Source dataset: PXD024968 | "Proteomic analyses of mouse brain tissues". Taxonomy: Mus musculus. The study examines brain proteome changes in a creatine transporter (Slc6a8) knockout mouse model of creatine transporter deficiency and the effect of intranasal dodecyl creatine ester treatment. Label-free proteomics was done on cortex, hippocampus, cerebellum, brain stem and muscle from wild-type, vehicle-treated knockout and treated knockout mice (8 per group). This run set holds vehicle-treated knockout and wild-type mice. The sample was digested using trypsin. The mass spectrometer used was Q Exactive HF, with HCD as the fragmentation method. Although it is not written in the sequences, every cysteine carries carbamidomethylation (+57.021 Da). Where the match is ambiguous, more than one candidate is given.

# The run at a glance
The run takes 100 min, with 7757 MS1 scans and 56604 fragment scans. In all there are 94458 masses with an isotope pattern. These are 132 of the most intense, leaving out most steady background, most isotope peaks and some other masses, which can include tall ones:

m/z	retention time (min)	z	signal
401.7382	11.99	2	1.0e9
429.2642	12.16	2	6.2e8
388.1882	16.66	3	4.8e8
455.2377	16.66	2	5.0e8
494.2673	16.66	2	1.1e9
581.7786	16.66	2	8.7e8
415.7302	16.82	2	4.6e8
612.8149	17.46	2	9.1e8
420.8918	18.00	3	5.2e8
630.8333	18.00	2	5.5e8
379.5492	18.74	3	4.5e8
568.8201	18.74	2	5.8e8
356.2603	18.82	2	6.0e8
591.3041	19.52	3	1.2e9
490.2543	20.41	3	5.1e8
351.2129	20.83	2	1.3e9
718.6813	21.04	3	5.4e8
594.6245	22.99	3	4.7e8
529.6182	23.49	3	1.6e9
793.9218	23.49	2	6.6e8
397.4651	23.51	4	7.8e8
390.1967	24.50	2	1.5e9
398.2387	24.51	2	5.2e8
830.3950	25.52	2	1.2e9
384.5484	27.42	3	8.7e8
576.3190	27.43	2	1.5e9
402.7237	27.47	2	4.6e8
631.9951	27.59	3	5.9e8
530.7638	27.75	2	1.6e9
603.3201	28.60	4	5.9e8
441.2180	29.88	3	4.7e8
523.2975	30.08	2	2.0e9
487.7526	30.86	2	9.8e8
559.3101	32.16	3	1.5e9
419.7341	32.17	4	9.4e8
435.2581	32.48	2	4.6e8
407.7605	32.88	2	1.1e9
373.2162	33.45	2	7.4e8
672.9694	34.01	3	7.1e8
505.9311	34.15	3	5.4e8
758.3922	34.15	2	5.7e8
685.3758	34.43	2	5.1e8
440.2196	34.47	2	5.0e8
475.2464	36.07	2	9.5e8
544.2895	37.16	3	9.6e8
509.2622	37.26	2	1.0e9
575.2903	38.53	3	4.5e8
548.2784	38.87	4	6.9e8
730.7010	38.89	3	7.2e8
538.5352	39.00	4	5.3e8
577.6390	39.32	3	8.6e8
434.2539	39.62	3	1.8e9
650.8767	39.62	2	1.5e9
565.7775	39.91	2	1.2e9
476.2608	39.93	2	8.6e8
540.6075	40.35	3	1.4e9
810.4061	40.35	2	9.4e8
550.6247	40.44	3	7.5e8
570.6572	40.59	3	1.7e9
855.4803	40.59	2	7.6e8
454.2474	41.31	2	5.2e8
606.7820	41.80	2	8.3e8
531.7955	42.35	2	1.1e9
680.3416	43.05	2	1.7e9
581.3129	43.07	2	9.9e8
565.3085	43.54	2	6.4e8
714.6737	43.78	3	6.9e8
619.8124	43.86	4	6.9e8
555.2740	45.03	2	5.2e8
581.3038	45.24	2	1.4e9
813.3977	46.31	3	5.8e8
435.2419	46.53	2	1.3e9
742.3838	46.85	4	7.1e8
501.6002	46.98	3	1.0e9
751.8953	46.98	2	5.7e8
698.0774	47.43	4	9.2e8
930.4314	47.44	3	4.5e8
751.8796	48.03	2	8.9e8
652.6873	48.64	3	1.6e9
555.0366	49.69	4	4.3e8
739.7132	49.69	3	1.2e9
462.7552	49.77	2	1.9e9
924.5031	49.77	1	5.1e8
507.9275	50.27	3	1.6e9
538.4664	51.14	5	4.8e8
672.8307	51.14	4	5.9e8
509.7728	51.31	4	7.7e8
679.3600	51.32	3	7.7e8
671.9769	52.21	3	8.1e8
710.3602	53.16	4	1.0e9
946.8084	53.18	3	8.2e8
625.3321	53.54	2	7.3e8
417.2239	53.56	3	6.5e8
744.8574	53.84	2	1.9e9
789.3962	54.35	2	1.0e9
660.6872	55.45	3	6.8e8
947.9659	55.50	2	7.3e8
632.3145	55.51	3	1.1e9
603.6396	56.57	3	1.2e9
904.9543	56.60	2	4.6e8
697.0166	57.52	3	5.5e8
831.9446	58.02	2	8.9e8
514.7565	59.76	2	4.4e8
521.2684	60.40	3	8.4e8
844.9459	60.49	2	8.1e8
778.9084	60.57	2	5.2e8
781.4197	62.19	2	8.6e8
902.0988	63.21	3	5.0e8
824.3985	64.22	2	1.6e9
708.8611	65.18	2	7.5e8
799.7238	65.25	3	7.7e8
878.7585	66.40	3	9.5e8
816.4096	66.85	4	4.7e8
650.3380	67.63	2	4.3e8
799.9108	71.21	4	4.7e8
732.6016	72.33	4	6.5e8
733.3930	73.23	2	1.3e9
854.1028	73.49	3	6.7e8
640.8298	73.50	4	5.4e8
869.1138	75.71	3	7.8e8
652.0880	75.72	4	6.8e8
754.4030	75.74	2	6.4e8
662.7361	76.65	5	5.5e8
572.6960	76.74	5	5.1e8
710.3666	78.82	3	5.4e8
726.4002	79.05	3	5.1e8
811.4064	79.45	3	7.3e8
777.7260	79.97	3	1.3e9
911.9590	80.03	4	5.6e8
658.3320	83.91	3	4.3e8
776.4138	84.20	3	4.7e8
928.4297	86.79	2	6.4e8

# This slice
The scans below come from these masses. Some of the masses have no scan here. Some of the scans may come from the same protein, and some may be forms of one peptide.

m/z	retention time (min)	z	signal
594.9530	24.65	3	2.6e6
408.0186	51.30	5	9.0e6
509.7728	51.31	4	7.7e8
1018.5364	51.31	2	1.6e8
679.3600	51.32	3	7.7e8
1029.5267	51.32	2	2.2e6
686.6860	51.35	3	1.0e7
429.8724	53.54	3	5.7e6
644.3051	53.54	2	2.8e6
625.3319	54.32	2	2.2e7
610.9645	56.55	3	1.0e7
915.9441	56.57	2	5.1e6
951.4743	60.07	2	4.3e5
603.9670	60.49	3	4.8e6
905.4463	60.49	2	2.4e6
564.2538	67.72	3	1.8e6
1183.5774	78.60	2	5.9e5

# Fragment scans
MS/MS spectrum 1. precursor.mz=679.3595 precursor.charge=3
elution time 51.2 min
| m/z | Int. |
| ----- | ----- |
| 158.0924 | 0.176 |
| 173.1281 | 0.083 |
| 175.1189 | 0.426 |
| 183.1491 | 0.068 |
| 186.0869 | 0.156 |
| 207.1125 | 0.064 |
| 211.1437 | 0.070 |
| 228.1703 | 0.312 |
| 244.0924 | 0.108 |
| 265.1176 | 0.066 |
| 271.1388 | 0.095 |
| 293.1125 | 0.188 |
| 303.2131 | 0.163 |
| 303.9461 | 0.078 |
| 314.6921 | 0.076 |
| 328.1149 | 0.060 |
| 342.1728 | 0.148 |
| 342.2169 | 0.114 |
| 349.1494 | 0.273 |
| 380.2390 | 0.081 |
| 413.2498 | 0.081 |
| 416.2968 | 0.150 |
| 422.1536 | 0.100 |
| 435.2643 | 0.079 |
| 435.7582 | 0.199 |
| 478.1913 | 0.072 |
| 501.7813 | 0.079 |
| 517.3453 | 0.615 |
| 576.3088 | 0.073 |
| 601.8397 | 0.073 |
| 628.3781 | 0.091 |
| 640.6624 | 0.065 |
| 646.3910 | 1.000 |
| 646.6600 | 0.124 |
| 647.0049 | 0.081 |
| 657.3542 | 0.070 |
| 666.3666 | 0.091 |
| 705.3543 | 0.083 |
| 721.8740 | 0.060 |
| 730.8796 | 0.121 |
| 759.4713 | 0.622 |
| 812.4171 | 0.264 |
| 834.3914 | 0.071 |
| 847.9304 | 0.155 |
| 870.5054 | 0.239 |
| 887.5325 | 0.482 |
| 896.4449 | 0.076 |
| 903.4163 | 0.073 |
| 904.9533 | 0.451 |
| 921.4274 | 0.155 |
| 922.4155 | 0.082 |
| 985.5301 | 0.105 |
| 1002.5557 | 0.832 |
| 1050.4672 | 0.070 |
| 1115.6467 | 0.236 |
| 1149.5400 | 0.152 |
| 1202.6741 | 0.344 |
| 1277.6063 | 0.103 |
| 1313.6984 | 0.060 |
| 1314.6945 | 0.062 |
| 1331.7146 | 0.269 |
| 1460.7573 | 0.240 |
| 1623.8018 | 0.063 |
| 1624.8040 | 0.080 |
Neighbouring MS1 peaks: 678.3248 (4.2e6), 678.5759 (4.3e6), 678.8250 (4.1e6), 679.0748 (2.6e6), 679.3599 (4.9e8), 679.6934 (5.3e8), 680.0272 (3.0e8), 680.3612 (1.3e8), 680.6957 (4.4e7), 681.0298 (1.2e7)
Peak identities: {"y1-NH3": 158.0924, "y1": 175.1189, "int(NA)": 186.0869, "b2-NH3": 211.1437, "b2": 228.1703, "int(DQ)": 244.0924, "int(YE-CO)": 265.1176, "int(YE)": 293.1125, "y2": 303.2131, "y5-H2O^2+": 314.6921, "b3": 342.2169, "int(NAY)": 349.1494, "y6^2+": 380.2390, "b4": 413.2498, "y3": 416.2968, "int(YEE)": 422.1536, "y7-H2O^2+": 435.2643, "y7-NH3^2+": 435.7582, "int(NAYE)": 478.1913, "y8^2+": 501.7813, "y4": 517.3453, "b5": 576.3088, "y10^2+": 601.8397, "y5-H2O": 628.3781, "y5": 646.3910, "y11-H2O^2+": 657.3542, "y11^2+": 666.3666, "b6": 705.3543, "y12-H2O^2+": 721.8740, "y12^2+": 730.8796, "y6": 759.4713, "y13^2+": 812.4171, "b7": 834.3914, "y14^2+": 847.9304, "y7-NH3": 870.5054, "y7": 887.5325, "y15-NH3^2+": 896.4449, "b8-H2O": 903.4163, "y15^2+": 904.9533, "b8": 921.4274, "y8-NH3": 985.5301, "y8": 1002.5557, "y9": 1115.6467, "b10": 1149.5400, "y10": 1202.6741, "b11": 1277.6063, "y11-H2O": 1313.6984, "y11-NH3": 1314.6945, "y11": 1331.7146, "y12": 1460.7573}
Peptide: VKNAYEESLDQLETLKR
Assignment confidence: 99%
Source protein: Myosin-4 (Myh4, Q5SX39)

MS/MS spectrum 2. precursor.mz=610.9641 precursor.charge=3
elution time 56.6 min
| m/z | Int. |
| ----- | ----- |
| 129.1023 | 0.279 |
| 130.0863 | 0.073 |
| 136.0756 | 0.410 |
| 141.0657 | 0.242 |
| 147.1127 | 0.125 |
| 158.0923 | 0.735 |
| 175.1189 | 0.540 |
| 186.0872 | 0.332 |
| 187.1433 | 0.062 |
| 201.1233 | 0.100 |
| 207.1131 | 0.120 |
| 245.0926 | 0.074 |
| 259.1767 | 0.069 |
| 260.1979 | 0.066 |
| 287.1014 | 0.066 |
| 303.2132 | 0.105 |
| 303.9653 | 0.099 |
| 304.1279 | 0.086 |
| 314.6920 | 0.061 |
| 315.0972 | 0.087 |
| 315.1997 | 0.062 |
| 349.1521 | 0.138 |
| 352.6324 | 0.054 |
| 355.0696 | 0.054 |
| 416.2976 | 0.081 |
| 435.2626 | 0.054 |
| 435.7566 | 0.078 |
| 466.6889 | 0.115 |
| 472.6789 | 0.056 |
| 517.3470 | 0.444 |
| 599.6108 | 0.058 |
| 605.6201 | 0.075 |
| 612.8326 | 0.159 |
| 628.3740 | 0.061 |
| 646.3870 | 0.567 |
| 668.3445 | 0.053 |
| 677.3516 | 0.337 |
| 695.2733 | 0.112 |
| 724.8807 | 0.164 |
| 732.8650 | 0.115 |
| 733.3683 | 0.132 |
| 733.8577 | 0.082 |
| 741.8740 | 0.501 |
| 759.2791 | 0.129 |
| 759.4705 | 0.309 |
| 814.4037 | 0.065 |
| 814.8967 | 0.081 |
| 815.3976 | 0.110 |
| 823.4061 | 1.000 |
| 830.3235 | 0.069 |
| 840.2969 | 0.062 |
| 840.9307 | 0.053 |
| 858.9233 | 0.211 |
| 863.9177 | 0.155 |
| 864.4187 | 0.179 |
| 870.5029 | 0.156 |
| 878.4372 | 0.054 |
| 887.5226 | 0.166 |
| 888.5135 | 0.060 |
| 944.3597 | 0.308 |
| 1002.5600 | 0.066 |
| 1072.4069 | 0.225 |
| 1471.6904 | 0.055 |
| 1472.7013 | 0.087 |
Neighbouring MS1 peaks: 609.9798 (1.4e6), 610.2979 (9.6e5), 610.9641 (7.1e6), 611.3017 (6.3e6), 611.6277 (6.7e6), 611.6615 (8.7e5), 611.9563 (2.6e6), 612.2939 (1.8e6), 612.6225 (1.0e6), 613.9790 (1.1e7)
Compared with scan 1, the neutral mass is about 205.19 Da lighter. Recurring here: scan 1's y1, y2, y3, y4, y5, y6 and y7. Moved by the same mass: that scan's b10 to 944.3597 (b8 here).
Peak identities: {"Imm-Y": 136.0756, "a2": 158.0923, "y1": 175.1189, "b2": 186.0872, "int(SL)": 201.1233, "y4^2+": 259.1767, "y2": 303.2132, "y5-H2O^2+": 314.6920, "b3": 349.1521, "y3": 416.2976, "y7-H2O^2+": 435.2626, "y7-NH3^2+": 435.7566, "y4": 517.3470, "y10^2+": 612.8326, "y5-H2O": 628.3740, "y5": 646.3870, "y11-H2O^2+": 668.3445, "y11^2+": 677.3516, "y12-H2O^2+": 732.8650, "y12-H2O^2+ isotope": 733.3683, "y12^2+": 741.8740, "y6": 759.4705, "y13-H2O^2+": 814.4037, "y13-NH3^2+": 814.8967, "y13-NH3^2+ isotope": 815.3976, "y13^2+": 823.4061, "y14^2+": 858.9233, "y7-NH3": 870.5029, "y7": 887.5226, "b8": 944.3597}
Peptide: NAYEESLDQLETLKR + a sodium ion in place of a proton (+21.982 Da) (site open)
Assignment confidence: 90%
Source protein: Myosin-4 (Myh4, Q5SX39) (or a close relative)

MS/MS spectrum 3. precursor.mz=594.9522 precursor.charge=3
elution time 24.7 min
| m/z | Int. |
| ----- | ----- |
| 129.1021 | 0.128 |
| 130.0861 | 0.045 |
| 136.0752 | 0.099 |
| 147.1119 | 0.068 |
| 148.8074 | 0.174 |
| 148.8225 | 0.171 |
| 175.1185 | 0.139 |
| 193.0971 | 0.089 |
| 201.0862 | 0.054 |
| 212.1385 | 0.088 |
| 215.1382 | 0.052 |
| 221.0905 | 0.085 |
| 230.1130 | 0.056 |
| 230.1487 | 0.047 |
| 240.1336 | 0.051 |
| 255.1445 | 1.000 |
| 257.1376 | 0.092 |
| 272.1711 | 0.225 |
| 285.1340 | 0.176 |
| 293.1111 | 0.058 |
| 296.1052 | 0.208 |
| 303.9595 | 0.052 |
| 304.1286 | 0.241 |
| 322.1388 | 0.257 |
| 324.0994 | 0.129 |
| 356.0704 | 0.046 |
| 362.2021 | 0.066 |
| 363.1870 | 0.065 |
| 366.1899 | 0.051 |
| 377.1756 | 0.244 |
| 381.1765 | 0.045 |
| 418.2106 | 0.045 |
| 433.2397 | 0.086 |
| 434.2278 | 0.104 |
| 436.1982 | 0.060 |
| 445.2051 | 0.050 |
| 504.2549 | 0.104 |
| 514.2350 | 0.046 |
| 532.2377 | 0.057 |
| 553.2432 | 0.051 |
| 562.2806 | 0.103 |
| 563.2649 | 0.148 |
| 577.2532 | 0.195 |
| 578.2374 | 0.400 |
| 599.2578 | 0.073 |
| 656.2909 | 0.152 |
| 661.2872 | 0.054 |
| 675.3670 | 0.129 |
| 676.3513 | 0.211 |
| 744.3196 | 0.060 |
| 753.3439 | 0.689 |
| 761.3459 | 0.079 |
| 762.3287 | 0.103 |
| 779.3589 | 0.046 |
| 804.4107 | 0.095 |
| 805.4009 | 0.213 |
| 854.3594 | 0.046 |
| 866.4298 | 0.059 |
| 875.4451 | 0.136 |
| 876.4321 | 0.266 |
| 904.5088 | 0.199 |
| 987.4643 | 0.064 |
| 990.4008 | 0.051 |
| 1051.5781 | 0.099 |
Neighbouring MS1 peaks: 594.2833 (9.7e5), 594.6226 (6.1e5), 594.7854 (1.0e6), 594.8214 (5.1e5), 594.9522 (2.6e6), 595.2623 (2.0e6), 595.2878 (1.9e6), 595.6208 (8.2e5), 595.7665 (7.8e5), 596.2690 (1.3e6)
Peak identities: {"y1-H2O": 129.1021, "y1-NH3": 130.0861, "Imm-Y": 136.0752, "y1": 147.1119, "b2-NH3": 240.1336, "y3": 363.1870, "b6-H2O^2+": 381.1765, "y4": 434.2278, "b7-H2O^2+": 445.2051, "b4-NH3": 532.2377, "y5": 563.2649, "b5-NH3": 661.2872, "y6": 676.3513, "b6-H2O": 761.3459, "b6-NH3": 762.3287, "b6": 779.3589, "y7": 805.4009, "y8": 876.4321, "y9-NH3": 987.4643}
Peptide: QKYEETQAELEASQ(deam)K
Assignment confidence: 80%
Also possible: QKYEETQ(deam)AELEASQK 5%
Localization is not certain.
Source protein: Myosin-4 (Myh4, Q5SX39)

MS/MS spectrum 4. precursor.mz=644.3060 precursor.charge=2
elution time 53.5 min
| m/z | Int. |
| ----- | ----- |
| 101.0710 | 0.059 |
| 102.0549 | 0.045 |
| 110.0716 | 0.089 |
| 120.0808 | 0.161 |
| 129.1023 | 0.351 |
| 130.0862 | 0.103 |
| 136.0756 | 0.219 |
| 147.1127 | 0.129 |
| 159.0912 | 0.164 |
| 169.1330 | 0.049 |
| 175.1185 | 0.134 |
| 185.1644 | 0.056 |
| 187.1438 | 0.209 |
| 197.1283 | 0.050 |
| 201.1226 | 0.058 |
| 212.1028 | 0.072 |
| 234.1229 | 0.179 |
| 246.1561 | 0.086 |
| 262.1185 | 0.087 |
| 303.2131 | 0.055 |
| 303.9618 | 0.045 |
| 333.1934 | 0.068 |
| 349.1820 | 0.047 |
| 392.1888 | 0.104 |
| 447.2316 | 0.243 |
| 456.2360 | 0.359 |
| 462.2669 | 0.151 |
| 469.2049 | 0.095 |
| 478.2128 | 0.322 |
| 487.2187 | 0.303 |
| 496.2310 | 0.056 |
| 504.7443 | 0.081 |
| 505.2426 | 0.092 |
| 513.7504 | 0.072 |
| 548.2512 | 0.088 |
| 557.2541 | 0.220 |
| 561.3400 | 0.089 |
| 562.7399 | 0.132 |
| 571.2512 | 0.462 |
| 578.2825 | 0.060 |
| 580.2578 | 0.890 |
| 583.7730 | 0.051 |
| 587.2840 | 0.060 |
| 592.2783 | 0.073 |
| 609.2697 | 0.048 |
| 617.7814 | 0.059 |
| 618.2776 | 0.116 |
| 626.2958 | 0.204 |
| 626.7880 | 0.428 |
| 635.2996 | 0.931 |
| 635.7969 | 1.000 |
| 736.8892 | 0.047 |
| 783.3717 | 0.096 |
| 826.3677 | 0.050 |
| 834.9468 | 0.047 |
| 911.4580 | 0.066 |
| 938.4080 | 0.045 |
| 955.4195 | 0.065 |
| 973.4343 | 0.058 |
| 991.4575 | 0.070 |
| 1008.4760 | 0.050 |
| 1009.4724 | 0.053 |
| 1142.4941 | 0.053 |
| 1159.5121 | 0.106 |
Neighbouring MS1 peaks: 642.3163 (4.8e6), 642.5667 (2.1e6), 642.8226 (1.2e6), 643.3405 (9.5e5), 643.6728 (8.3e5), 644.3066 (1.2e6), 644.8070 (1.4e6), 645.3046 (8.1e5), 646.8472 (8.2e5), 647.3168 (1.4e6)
Peak identities: {"Imm-F": 120.0808, "y1-H2O": 129.1023, "y1-NH3": 130.0862, "y1": 147.1127, "Imm-W": 159.0912, "a2": 234.1229, "b2": 262.1185, "y2": 333.1934, "y6^2+": 392.1888, "y7-H2O^2+": 447.2316, "y7^2+": 456.2360, "b8-H2O^2+": 469.2049, "b8^2+": 478.2128, "y8-H2O^2+": 504.7443, "b4": 505.2426, "y8^2+": 513.7504, "b9-NH3^2+": 562.7399, "b9^2+": 571.2512, "y9-H2O^2+": 578.2825, "y9^2+": 587.2840, "prec-H2O^2+": 635.2996, "prec-NH3^2+": 635.7969, "y6": 783.3717, "y7": 911.4580, "b8": 955.4195, "y8-H2O": 1008.4760, "y8-NH3": 1009.4724}
Peptide: NFDKVLAEWK + a calcium ion in place of two protons (+37.947 Da) (site open)
Assignment confidence: 90%
Source protein: Myosin-4 (Myh4, Q5SX39) (or a close relative)

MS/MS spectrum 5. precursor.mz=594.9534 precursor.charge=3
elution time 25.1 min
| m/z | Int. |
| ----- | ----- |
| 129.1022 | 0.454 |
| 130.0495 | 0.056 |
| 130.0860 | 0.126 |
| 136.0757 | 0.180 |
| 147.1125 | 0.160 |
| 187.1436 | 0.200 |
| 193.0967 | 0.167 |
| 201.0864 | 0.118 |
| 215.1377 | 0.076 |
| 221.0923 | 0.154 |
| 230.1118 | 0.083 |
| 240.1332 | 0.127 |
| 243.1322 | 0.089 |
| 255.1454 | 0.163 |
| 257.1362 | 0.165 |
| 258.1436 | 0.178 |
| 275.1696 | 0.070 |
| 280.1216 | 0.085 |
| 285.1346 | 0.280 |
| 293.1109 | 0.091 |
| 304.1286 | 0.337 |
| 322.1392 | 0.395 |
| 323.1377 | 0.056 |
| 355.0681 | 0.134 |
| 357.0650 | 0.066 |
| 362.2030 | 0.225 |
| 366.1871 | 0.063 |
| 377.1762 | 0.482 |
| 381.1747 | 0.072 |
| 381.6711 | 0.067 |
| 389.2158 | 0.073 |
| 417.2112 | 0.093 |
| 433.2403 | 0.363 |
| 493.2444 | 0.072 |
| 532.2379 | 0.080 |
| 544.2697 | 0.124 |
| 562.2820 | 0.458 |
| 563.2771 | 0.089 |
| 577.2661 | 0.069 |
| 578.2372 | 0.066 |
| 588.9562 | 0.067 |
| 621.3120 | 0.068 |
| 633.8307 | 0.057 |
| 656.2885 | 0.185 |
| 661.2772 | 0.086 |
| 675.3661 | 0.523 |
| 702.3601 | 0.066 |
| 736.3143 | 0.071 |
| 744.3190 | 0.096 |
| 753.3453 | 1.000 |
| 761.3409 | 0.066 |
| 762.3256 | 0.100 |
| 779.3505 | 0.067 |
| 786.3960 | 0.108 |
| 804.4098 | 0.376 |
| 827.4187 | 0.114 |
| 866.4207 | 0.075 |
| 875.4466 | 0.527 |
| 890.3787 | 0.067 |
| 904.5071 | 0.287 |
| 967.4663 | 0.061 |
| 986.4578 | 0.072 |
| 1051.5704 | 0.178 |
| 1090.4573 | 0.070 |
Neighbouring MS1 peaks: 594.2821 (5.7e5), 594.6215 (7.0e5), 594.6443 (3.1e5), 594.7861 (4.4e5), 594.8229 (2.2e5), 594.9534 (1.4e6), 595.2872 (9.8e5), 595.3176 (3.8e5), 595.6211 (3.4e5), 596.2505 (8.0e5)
Peak identities: {"y1-H2O": 129.1022, "y1-NH3": 130.0860, "Imm-Y": 136.0757, "y1": 147.1125, "int(AE)": 201.0864, "int(EL-CO)": 215.1377, "int(TQ)": 230.1118, "b2-NH3": 240.1332, "int(EL)": 243.1322, "y2-NH3": 258.1436, "y2": 275.1696, "int(YE)": 293.1109, "y3": 362.2030, "b6-H2O^2+": 381.1747, "b6-NH3^2+": 381.6711, "y4": 433.2403, "b4-NH3": 532.2379, "y5-H2O": 544.2697, "y5": 562.2820, "b5-NH3": 661.2772, "y6": 675.3661, "b6-H2O": 761.3409, "b6-NH3": 762.3256, "b6": 779.3505, "y7-H2O": 786.3960, "y7": 804.4098, "y8": 875.4466, "b9-NH3": 1090.4573}
Peptide: QKYEETQAELEASQK as its M+1 isotope
Assignment confidence: 60%
Also possible: QKYEETQ(deam)AELEASQK 20%; Q(deam)KYEETQAELEASQK 10%
Source protein: Myosin-4 (Myh4, Q5SX39)

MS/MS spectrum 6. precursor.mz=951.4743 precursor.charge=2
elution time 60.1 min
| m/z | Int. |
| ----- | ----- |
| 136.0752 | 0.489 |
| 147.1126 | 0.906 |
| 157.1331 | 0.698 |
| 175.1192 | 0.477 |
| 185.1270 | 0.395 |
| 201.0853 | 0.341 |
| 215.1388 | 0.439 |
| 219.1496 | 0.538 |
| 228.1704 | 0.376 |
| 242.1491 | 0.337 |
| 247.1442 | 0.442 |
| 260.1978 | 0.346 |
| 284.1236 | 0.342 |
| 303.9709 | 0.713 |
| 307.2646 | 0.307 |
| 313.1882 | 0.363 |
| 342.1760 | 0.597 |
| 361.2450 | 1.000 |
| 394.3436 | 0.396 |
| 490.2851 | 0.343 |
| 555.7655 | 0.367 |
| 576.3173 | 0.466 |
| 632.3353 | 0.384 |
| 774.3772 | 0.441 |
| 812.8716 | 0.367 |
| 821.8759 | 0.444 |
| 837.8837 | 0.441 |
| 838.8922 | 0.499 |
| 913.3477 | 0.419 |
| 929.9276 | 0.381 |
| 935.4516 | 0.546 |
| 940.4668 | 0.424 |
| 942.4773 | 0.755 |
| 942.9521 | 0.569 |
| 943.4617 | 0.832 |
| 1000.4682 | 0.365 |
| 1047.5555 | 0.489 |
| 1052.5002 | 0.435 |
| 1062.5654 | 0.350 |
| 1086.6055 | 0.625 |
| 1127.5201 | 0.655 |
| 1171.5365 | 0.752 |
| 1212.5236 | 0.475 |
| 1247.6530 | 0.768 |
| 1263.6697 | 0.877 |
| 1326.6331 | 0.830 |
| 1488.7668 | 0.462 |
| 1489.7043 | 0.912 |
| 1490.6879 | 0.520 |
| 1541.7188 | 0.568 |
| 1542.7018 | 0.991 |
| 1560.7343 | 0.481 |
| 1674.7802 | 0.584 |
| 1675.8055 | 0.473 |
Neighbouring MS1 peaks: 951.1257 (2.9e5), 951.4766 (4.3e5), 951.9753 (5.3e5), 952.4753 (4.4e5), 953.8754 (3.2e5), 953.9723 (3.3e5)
Compared with scan 1, the neutral mass is about 134.12 Da lighter. The peaks in common include scan 1's b2 and b5. Shifted by that mass, divided by the ion's charge: scan 1's y12 to 1326.6331 (y11 here), y15^2+ to 837.8837 (y14^2+ here).
Peak identities: {"Imm-Y": 136.0752, "y1": 147.1126, "int(TL)": 215.1388, "b2": 228.1704, "int(QL)": 242.1491, "y2": 260.1978, "y3": 361.2450, "y4": 490.2851, "b5": 576.3173, "b14-H2O^2+": 812.8716, "b14^2+": 821.8759, "y14^2+": 837.8837, "prec-H2O^2+": 942.4773, "prec-NH3^2+": 942.9521, "prec-NH3^2+ isotope": 943.4617, "b10": 1171.5365, "y11": 1326.6331, "y12": 1489.7043, "b13": 1541.7188, "y13-H2O": 1542.7018, "y13": 1560.7343, "y14": 1674.7802}
Peptide: VKNAYEESLDQLETLK with a sodium ion in place of a proton (+21.982 Da); the site is not settled
Assignment confidence: 90%
Source protein: Myosin-4 (Myh4, Q5SX39)

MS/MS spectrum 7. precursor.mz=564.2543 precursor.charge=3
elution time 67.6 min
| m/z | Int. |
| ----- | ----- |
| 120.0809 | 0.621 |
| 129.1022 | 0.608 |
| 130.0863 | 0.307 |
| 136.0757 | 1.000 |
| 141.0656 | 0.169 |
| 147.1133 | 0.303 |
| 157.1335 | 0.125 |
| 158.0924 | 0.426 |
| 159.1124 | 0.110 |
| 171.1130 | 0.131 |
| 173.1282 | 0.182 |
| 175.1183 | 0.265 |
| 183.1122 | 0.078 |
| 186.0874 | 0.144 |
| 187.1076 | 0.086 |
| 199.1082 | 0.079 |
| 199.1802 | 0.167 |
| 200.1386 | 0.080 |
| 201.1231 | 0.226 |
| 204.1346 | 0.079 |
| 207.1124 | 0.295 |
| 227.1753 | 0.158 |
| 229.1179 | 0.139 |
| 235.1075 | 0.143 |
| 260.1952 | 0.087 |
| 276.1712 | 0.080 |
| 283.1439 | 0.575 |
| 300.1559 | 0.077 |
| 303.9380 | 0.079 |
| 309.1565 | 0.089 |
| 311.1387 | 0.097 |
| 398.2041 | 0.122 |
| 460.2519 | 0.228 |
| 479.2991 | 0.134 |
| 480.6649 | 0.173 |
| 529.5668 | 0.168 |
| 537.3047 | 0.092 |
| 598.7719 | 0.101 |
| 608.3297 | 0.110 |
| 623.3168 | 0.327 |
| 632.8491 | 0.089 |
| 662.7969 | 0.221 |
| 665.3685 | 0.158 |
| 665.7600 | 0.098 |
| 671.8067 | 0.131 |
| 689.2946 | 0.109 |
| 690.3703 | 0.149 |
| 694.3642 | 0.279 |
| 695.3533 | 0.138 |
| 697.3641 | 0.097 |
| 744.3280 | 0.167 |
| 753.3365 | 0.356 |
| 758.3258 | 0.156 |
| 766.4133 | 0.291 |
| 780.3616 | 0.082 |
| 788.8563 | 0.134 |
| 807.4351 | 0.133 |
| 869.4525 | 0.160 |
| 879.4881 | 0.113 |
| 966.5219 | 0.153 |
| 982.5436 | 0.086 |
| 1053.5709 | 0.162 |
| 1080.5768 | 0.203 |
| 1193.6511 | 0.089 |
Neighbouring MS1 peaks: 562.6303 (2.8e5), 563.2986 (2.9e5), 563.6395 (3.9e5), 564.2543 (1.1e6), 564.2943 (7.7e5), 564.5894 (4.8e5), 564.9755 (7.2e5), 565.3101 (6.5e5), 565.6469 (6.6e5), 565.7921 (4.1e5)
Peak identities: {"y1-H2O": 129.1022, "y1-NH3": 130.0863, "Imm-Y": 136.0757, "y1": 147.1133, "a2": 158.0924, "b2": 186.0874, "y2": 260.1952, "y10-NH3^2+": 598.7719, "y11-H2O^2+": 662.7969, "y11^2+": 671.8067, "y12-H2O^2+": 744.3280, "y12^2+": 753.3365, "y13^2+": 788.8563}
Peptide: NAYEESLDQLETLK, carrying a calcium ion in place of two protons (+37.947 Da) at an undetermined site
Assignment confidence: 40%
Source protein: Myosin-4 (Myh4, Q5SX39) (or a close relative), if the peptide is right

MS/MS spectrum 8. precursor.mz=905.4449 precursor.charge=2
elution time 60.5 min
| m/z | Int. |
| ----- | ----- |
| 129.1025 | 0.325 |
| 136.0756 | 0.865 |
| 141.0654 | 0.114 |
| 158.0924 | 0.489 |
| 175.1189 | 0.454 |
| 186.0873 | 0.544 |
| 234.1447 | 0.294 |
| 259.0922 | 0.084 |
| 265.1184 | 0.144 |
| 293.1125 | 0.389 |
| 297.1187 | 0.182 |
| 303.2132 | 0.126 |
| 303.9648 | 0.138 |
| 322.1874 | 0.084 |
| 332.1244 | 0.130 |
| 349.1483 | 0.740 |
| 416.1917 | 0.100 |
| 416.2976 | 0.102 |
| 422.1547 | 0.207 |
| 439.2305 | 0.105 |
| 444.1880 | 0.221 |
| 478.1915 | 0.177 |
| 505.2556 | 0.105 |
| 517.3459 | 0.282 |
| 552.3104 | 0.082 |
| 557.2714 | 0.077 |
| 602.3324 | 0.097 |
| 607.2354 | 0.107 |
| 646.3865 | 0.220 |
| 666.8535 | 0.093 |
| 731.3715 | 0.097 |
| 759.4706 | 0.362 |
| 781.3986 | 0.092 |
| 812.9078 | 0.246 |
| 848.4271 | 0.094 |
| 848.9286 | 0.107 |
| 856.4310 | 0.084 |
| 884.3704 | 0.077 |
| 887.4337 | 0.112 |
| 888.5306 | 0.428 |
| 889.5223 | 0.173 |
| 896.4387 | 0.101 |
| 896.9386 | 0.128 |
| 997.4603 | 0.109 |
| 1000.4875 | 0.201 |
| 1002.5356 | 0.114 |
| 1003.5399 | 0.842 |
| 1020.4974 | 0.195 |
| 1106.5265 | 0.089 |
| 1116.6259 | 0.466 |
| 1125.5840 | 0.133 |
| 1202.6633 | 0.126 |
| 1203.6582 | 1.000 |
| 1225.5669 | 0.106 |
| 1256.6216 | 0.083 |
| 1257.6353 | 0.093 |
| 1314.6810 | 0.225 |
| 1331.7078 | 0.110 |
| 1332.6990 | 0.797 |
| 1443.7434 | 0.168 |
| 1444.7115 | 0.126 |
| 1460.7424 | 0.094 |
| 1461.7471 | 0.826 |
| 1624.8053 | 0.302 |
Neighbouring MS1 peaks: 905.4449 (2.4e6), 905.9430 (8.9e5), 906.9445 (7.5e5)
Relative to scan 2, this peptide measures about 21.00 Da lighter. Shared peaks include that scan's b2, b3, y1, y2, y3, y4, y5 and y6. Shifted by that mass, divided by the ion's charge: that scan's y10^2+ to 602.3324, y11^2+ to 666.8535, y12^2+ to 731.3715, y13^2+ to 812.9078, y14^2+ to 848.4271.
Peak identities: {"Imm-Y": 136.0756, "a2": 158.0924, "y1": 175.1189, "b2": 186.0873, "int(EE)": 259.0922, "int(YE-CO)": 265.1184, "int(YE)": 293.1125, "y2": 303.2132, "b3-NH3": 332.1244, "b3": 349.1483, "y3": 416.2976, "int(YEE)": 422.1547, "b4": 478.1915, "y4": 517.3459, "y10^2+": 602.3324, "b5": 607.2354, "y5": 646.3865, "y11^2+": 666.8535, "y12^2+": 731.3715, "y6": 759.4706, "y13^2+": 812.9078, "y14^2+": 848.4271, "y14^2+ isotope": 848.9286, "prec-H2O^2+": 896.4387, "prec-NH3^2+": 896.9386, "y8": 1003.5399, "y9": 1116.6259, "y10": 1203.6582, "y11-H2O": 1314.6810, "y11": 1332.6990, "y12-H2O": 1443.7434, "y12-NH3": 1444.7115, "y12": 1461.7471, "y13": 1624.8053}
Peptide: NAYEESLDQ(deam)LETLKR
Assignment confidence: 98%
Source protein: Myosin-4 (Myh4, Q5SX39) (or a close relative)

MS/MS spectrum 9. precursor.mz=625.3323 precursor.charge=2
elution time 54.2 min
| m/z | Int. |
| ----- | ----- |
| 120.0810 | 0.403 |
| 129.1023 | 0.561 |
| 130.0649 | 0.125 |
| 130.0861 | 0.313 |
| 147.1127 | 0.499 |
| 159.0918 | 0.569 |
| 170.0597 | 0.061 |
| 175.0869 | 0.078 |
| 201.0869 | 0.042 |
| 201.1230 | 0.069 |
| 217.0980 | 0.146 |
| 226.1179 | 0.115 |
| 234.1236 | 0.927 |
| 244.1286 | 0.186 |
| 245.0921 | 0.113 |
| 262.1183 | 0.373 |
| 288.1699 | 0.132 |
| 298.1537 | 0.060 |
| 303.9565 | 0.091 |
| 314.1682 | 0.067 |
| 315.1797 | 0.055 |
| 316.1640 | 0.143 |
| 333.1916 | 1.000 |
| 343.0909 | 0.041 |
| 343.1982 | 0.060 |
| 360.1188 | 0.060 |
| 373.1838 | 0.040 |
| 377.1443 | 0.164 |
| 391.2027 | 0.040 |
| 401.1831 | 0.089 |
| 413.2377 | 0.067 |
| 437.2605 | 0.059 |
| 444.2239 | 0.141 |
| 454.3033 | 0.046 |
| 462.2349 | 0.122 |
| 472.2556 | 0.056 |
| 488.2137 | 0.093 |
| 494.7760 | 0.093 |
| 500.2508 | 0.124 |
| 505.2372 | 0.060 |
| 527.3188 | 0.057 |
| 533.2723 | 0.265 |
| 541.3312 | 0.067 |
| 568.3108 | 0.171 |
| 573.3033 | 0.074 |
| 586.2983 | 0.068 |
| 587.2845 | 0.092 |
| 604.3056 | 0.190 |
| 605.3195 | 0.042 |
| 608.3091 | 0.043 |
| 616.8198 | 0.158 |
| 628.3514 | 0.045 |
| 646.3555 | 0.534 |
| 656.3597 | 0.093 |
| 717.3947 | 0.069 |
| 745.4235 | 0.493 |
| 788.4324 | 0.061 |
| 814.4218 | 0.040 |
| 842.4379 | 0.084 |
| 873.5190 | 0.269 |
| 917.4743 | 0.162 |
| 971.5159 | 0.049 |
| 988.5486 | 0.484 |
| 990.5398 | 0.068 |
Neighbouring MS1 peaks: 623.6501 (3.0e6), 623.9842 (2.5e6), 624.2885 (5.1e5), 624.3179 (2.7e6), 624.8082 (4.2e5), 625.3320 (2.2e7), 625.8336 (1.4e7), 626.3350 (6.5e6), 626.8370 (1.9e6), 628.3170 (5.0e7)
Against scan 4, this peptide measures about 37.95 Da lighter. Shared peaks include that scan's b2, b4, y1 and y2. Shifted by that mass, divided by the ion's charge: scan 4's b8 to 917.4743, y6 to 745.4235, y7 to 873.5190, y7^2+ to 437.2605, y8^2+ to 494.7760.
Peak identities: {"Imm-F": 120.0810, "y1-H2O": 129.1023, "y1-NH3": 130.0861, "y1": 147.1127, "Imm-W": 159.0918, "int(AE)": 201.0869, "a2": 234.1236, "int(DK)": 244.1286, "b2-NH3": 245.0921, "b2": 262.1183, "int(LAE)": 314.1682, "y2-H2O": 315.1797, "y2-NH3": 316.1640, "y2": 333.1916, "int(DKV)": 343.1982, "b3-NH3": 360.1188, "b3": 377.1443, "int(VLAE)": 413.2377, "y7^2+": 437.2605, "y3-H2O": 444.2239, "y3": 462.2349, "b4-NH3": 488.2137, "y8^2+": 494.7760, "int(LAEW)": 500.2508, "b4": 505.2372, "y4": 533.2723, "y9^2+": 568.3108, "b5-H2O": 586.2983, "b5-NH3": 587.2845, "b5": 604.3056, "prec-NH3^2+": 616.8198, "y5-H2O": 628.3514, "y5": 646.3555, "b6": 717.3947, "y6": 745.4235, "b7": 788.4324, "y7": 873.5190, "b8": 917.4743, "y8-NH3": 971.5159, "y8": 988.5486}
Peptide: NFDKVLAEWK
Assignment confidence: 99%
Source protein: Myosin-4 (Myh4, Q5SX39) (or a close relative)

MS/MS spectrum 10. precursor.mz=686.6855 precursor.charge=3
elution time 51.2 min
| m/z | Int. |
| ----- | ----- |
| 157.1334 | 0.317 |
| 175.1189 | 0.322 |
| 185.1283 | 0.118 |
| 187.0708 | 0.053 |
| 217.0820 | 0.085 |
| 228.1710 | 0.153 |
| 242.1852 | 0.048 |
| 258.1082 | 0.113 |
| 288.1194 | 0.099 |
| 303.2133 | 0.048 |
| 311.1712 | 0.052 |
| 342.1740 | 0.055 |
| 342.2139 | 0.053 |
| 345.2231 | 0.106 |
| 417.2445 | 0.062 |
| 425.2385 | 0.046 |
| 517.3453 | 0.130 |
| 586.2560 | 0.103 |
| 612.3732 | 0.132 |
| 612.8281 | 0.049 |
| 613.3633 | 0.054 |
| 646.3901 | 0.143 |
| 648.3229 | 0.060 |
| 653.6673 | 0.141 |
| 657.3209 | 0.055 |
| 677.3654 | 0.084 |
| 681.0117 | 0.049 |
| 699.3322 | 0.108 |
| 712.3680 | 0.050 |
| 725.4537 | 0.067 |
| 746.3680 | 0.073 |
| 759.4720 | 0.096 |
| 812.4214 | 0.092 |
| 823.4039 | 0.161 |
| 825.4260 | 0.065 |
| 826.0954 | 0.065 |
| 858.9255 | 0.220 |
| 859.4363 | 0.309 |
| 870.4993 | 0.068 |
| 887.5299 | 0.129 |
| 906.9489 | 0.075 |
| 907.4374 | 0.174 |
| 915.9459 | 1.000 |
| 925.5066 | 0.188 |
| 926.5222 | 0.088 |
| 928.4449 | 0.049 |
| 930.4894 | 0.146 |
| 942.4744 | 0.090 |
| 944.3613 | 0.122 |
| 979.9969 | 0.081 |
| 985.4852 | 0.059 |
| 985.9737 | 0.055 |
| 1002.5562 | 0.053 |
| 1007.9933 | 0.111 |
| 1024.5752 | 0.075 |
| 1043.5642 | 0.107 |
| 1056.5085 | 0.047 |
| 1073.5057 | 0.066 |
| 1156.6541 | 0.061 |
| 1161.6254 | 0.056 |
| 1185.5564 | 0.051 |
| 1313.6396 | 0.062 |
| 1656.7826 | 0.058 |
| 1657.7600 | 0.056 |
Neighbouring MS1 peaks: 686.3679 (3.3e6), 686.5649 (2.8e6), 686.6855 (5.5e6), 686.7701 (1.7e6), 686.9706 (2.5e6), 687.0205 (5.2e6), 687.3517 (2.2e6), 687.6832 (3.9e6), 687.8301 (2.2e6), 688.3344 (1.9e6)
Against scan 1, the neutral mass is about 21.98 Da heavier. Recurring here: scan 1's b3, y1, y2, y4, y5, y6, y7 and y8. Moved by the same mass, divided by the ion's charge: that scan's y13^2+ to 823.4039, y14^2+ to 858.9255, y15^2+ to 915.9459.
Peak identities: {"y1": 175.1189, "b2": 228.1710, "int(LK)": 242.1852, "y2": 303.2133, "b3": 342.2139, "y4": 517.3453, "y5": 646.3901, "y16^3+": 653.6673, "prec-NH3^3+": 681.0117, "y6": 759.4720, "y13^2+": 823.4039, "y14^2+": 858.9255, "y7-NH3": 870.4993, "y7": 887.5299, "y15-H2O^2+": 906.9489, "y15-NH3^2+": 907.4374, "y15^2+": 915.9459, "b16^2+": 942.4744, "y16^2+": 979.9969, "y8": 1002.5562, "b9": 1056.5085}
Peptide: VKNAYEESLDQLETLKR + a sodium ion in place of a proton (+21.982 Da) (site open)
Assignment confidence: 90%
Source protein: Myosin-4 (Myh4, Q5SX39)

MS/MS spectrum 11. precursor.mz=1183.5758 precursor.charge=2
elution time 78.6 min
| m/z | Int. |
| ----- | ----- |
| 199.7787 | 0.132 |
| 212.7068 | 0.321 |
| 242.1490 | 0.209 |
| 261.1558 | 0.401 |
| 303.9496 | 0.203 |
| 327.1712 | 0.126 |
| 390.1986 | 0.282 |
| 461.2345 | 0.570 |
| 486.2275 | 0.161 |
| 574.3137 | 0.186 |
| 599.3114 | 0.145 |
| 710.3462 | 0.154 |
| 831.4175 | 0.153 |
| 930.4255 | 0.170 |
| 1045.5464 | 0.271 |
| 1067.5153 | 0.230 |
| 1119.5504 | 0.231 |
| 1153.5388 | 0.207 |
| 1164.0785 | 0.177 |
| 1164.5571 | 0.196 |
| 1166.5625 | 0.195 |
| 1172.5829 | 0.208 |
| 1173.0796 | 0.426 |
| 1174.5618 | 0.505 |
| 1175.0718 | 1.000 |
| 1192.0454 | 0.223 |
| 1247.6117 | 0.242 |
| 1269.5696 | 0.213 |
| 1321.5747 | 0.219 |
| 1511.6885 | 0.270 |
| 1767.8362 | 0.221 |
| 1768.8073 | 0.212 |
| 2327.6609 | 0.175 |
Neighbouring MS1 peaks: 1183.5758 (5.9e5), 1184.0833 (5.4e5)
Peak identities: {"int(LQ)": 242.1490, "y3": 261.1558, "y4": 390.1986, "y5": 461.2345, "b4": 486.2275, "y6": 574.3137, "b5": 599.3114, "b6-NH3": 710.3462, "y8": 831.4175, "y10": 1045.5464, "b9": 1119.5504, "prec-H2O^2+": 1174.5618, "prec-NH3^2+": 1175.0718, "y12": 1247.6117, "b11": 1321.5747, "y16": 1767.8362}
Peptide: ENKNLQQEISDLTEQIAEGGK with a sodium ion in place of a proton (+21.982 Da) (unlocalised)
Assignment confidence: 40%
Source protein: Myosin-4 (Myh4, Q5SX39) (or a close relative), if the peptide is right

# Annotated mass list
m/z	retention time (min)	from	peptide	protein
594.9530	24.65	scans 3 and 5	QKYEETQAELEASQ(deam)K (site uncertain)	Myh4
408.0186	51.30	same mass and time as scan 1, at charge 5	VKNAYEESLDQLETLKR	Myh4
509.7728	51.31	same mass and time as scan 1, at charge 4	VKNAYEESLDQLETLKR	Myh4
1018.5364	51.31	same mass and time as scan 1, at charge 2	VKNAYEESLDQLETLKR	Myh4
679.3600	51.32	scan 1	VKNAYEESLDQLETLKR	Myh4
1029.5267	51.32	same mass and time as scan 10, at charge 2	VKNAYEESLDQLETLKR plus a sodium ion in place of a proton (+21.982 Da), site not determined	Myh4
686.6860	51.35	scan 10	VKNAYEESLDQLETLKR and a sodium ion in place of a proton (+21.982 Da), position not fixed by the fragments	Myh4
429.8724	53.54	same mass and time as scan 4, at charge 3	NFDKVLAEWK + a calcium ion in place of two protons (+37.947 Da) (site open)	Myh4 (or a close relative)
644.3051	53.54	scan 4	NFDKVLAEWK and a calcium ion in place of two protons (+37.947 Da), position not fixed by the fragments	Myh4 (or a close relative)
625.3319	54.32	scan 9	NFDKVLAEWK	Myh4 (or a close relative)
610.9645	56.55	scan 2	NAYEESLDQLETLKR with a sodium ion in place of a proton (+21.982 Da); the site is not settled	Myh4 (or a close relative)
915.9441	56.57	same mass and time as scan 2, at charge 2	NAYEESLDQLETLKR and a sodium ion in place of a proton (+21.982 Da), position not fixed by the fragments	Myh4 (or a close relative)
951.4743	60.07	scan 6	VKNAYEESLDQLETLK with a sodium ion in place of a proton (+21.982 Da) (unlocalised)	Myh4
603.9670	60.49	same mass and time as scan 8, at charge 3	NAYEESLDQ(deam)LETLKR	Myh4 (or a close relative)
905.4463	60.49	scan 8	NAYEESLDQ(deam)LETLKR	Myh4 (or a close relative)
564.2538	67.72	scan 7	NAYEESLDQLETLK with a calcium ion in place of two protons (+37.947 Da) (unlocalised) (only a guess)	Myh4 (or a close relative), if the peptide is right
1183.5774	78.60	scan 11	ENKNLQQEISDLTEQIAEGGK + a sodium ion in place of a proton (+21.982 Da) (site open) (only a guess)	Myh4 (or a close relative), if the peptide is right

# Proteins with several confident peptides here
- Scans 1, 2, 3, 4, 5, 6, 8, 9 and 10: 5 peptides of Myosin-4 (Myh4, Q5SX39). These scans cover residues 1452-1476 and 1488-1504 of its 1939 residues. 2 of the peptides could also come from a close relative. Scans 7 and 11 may belong here too.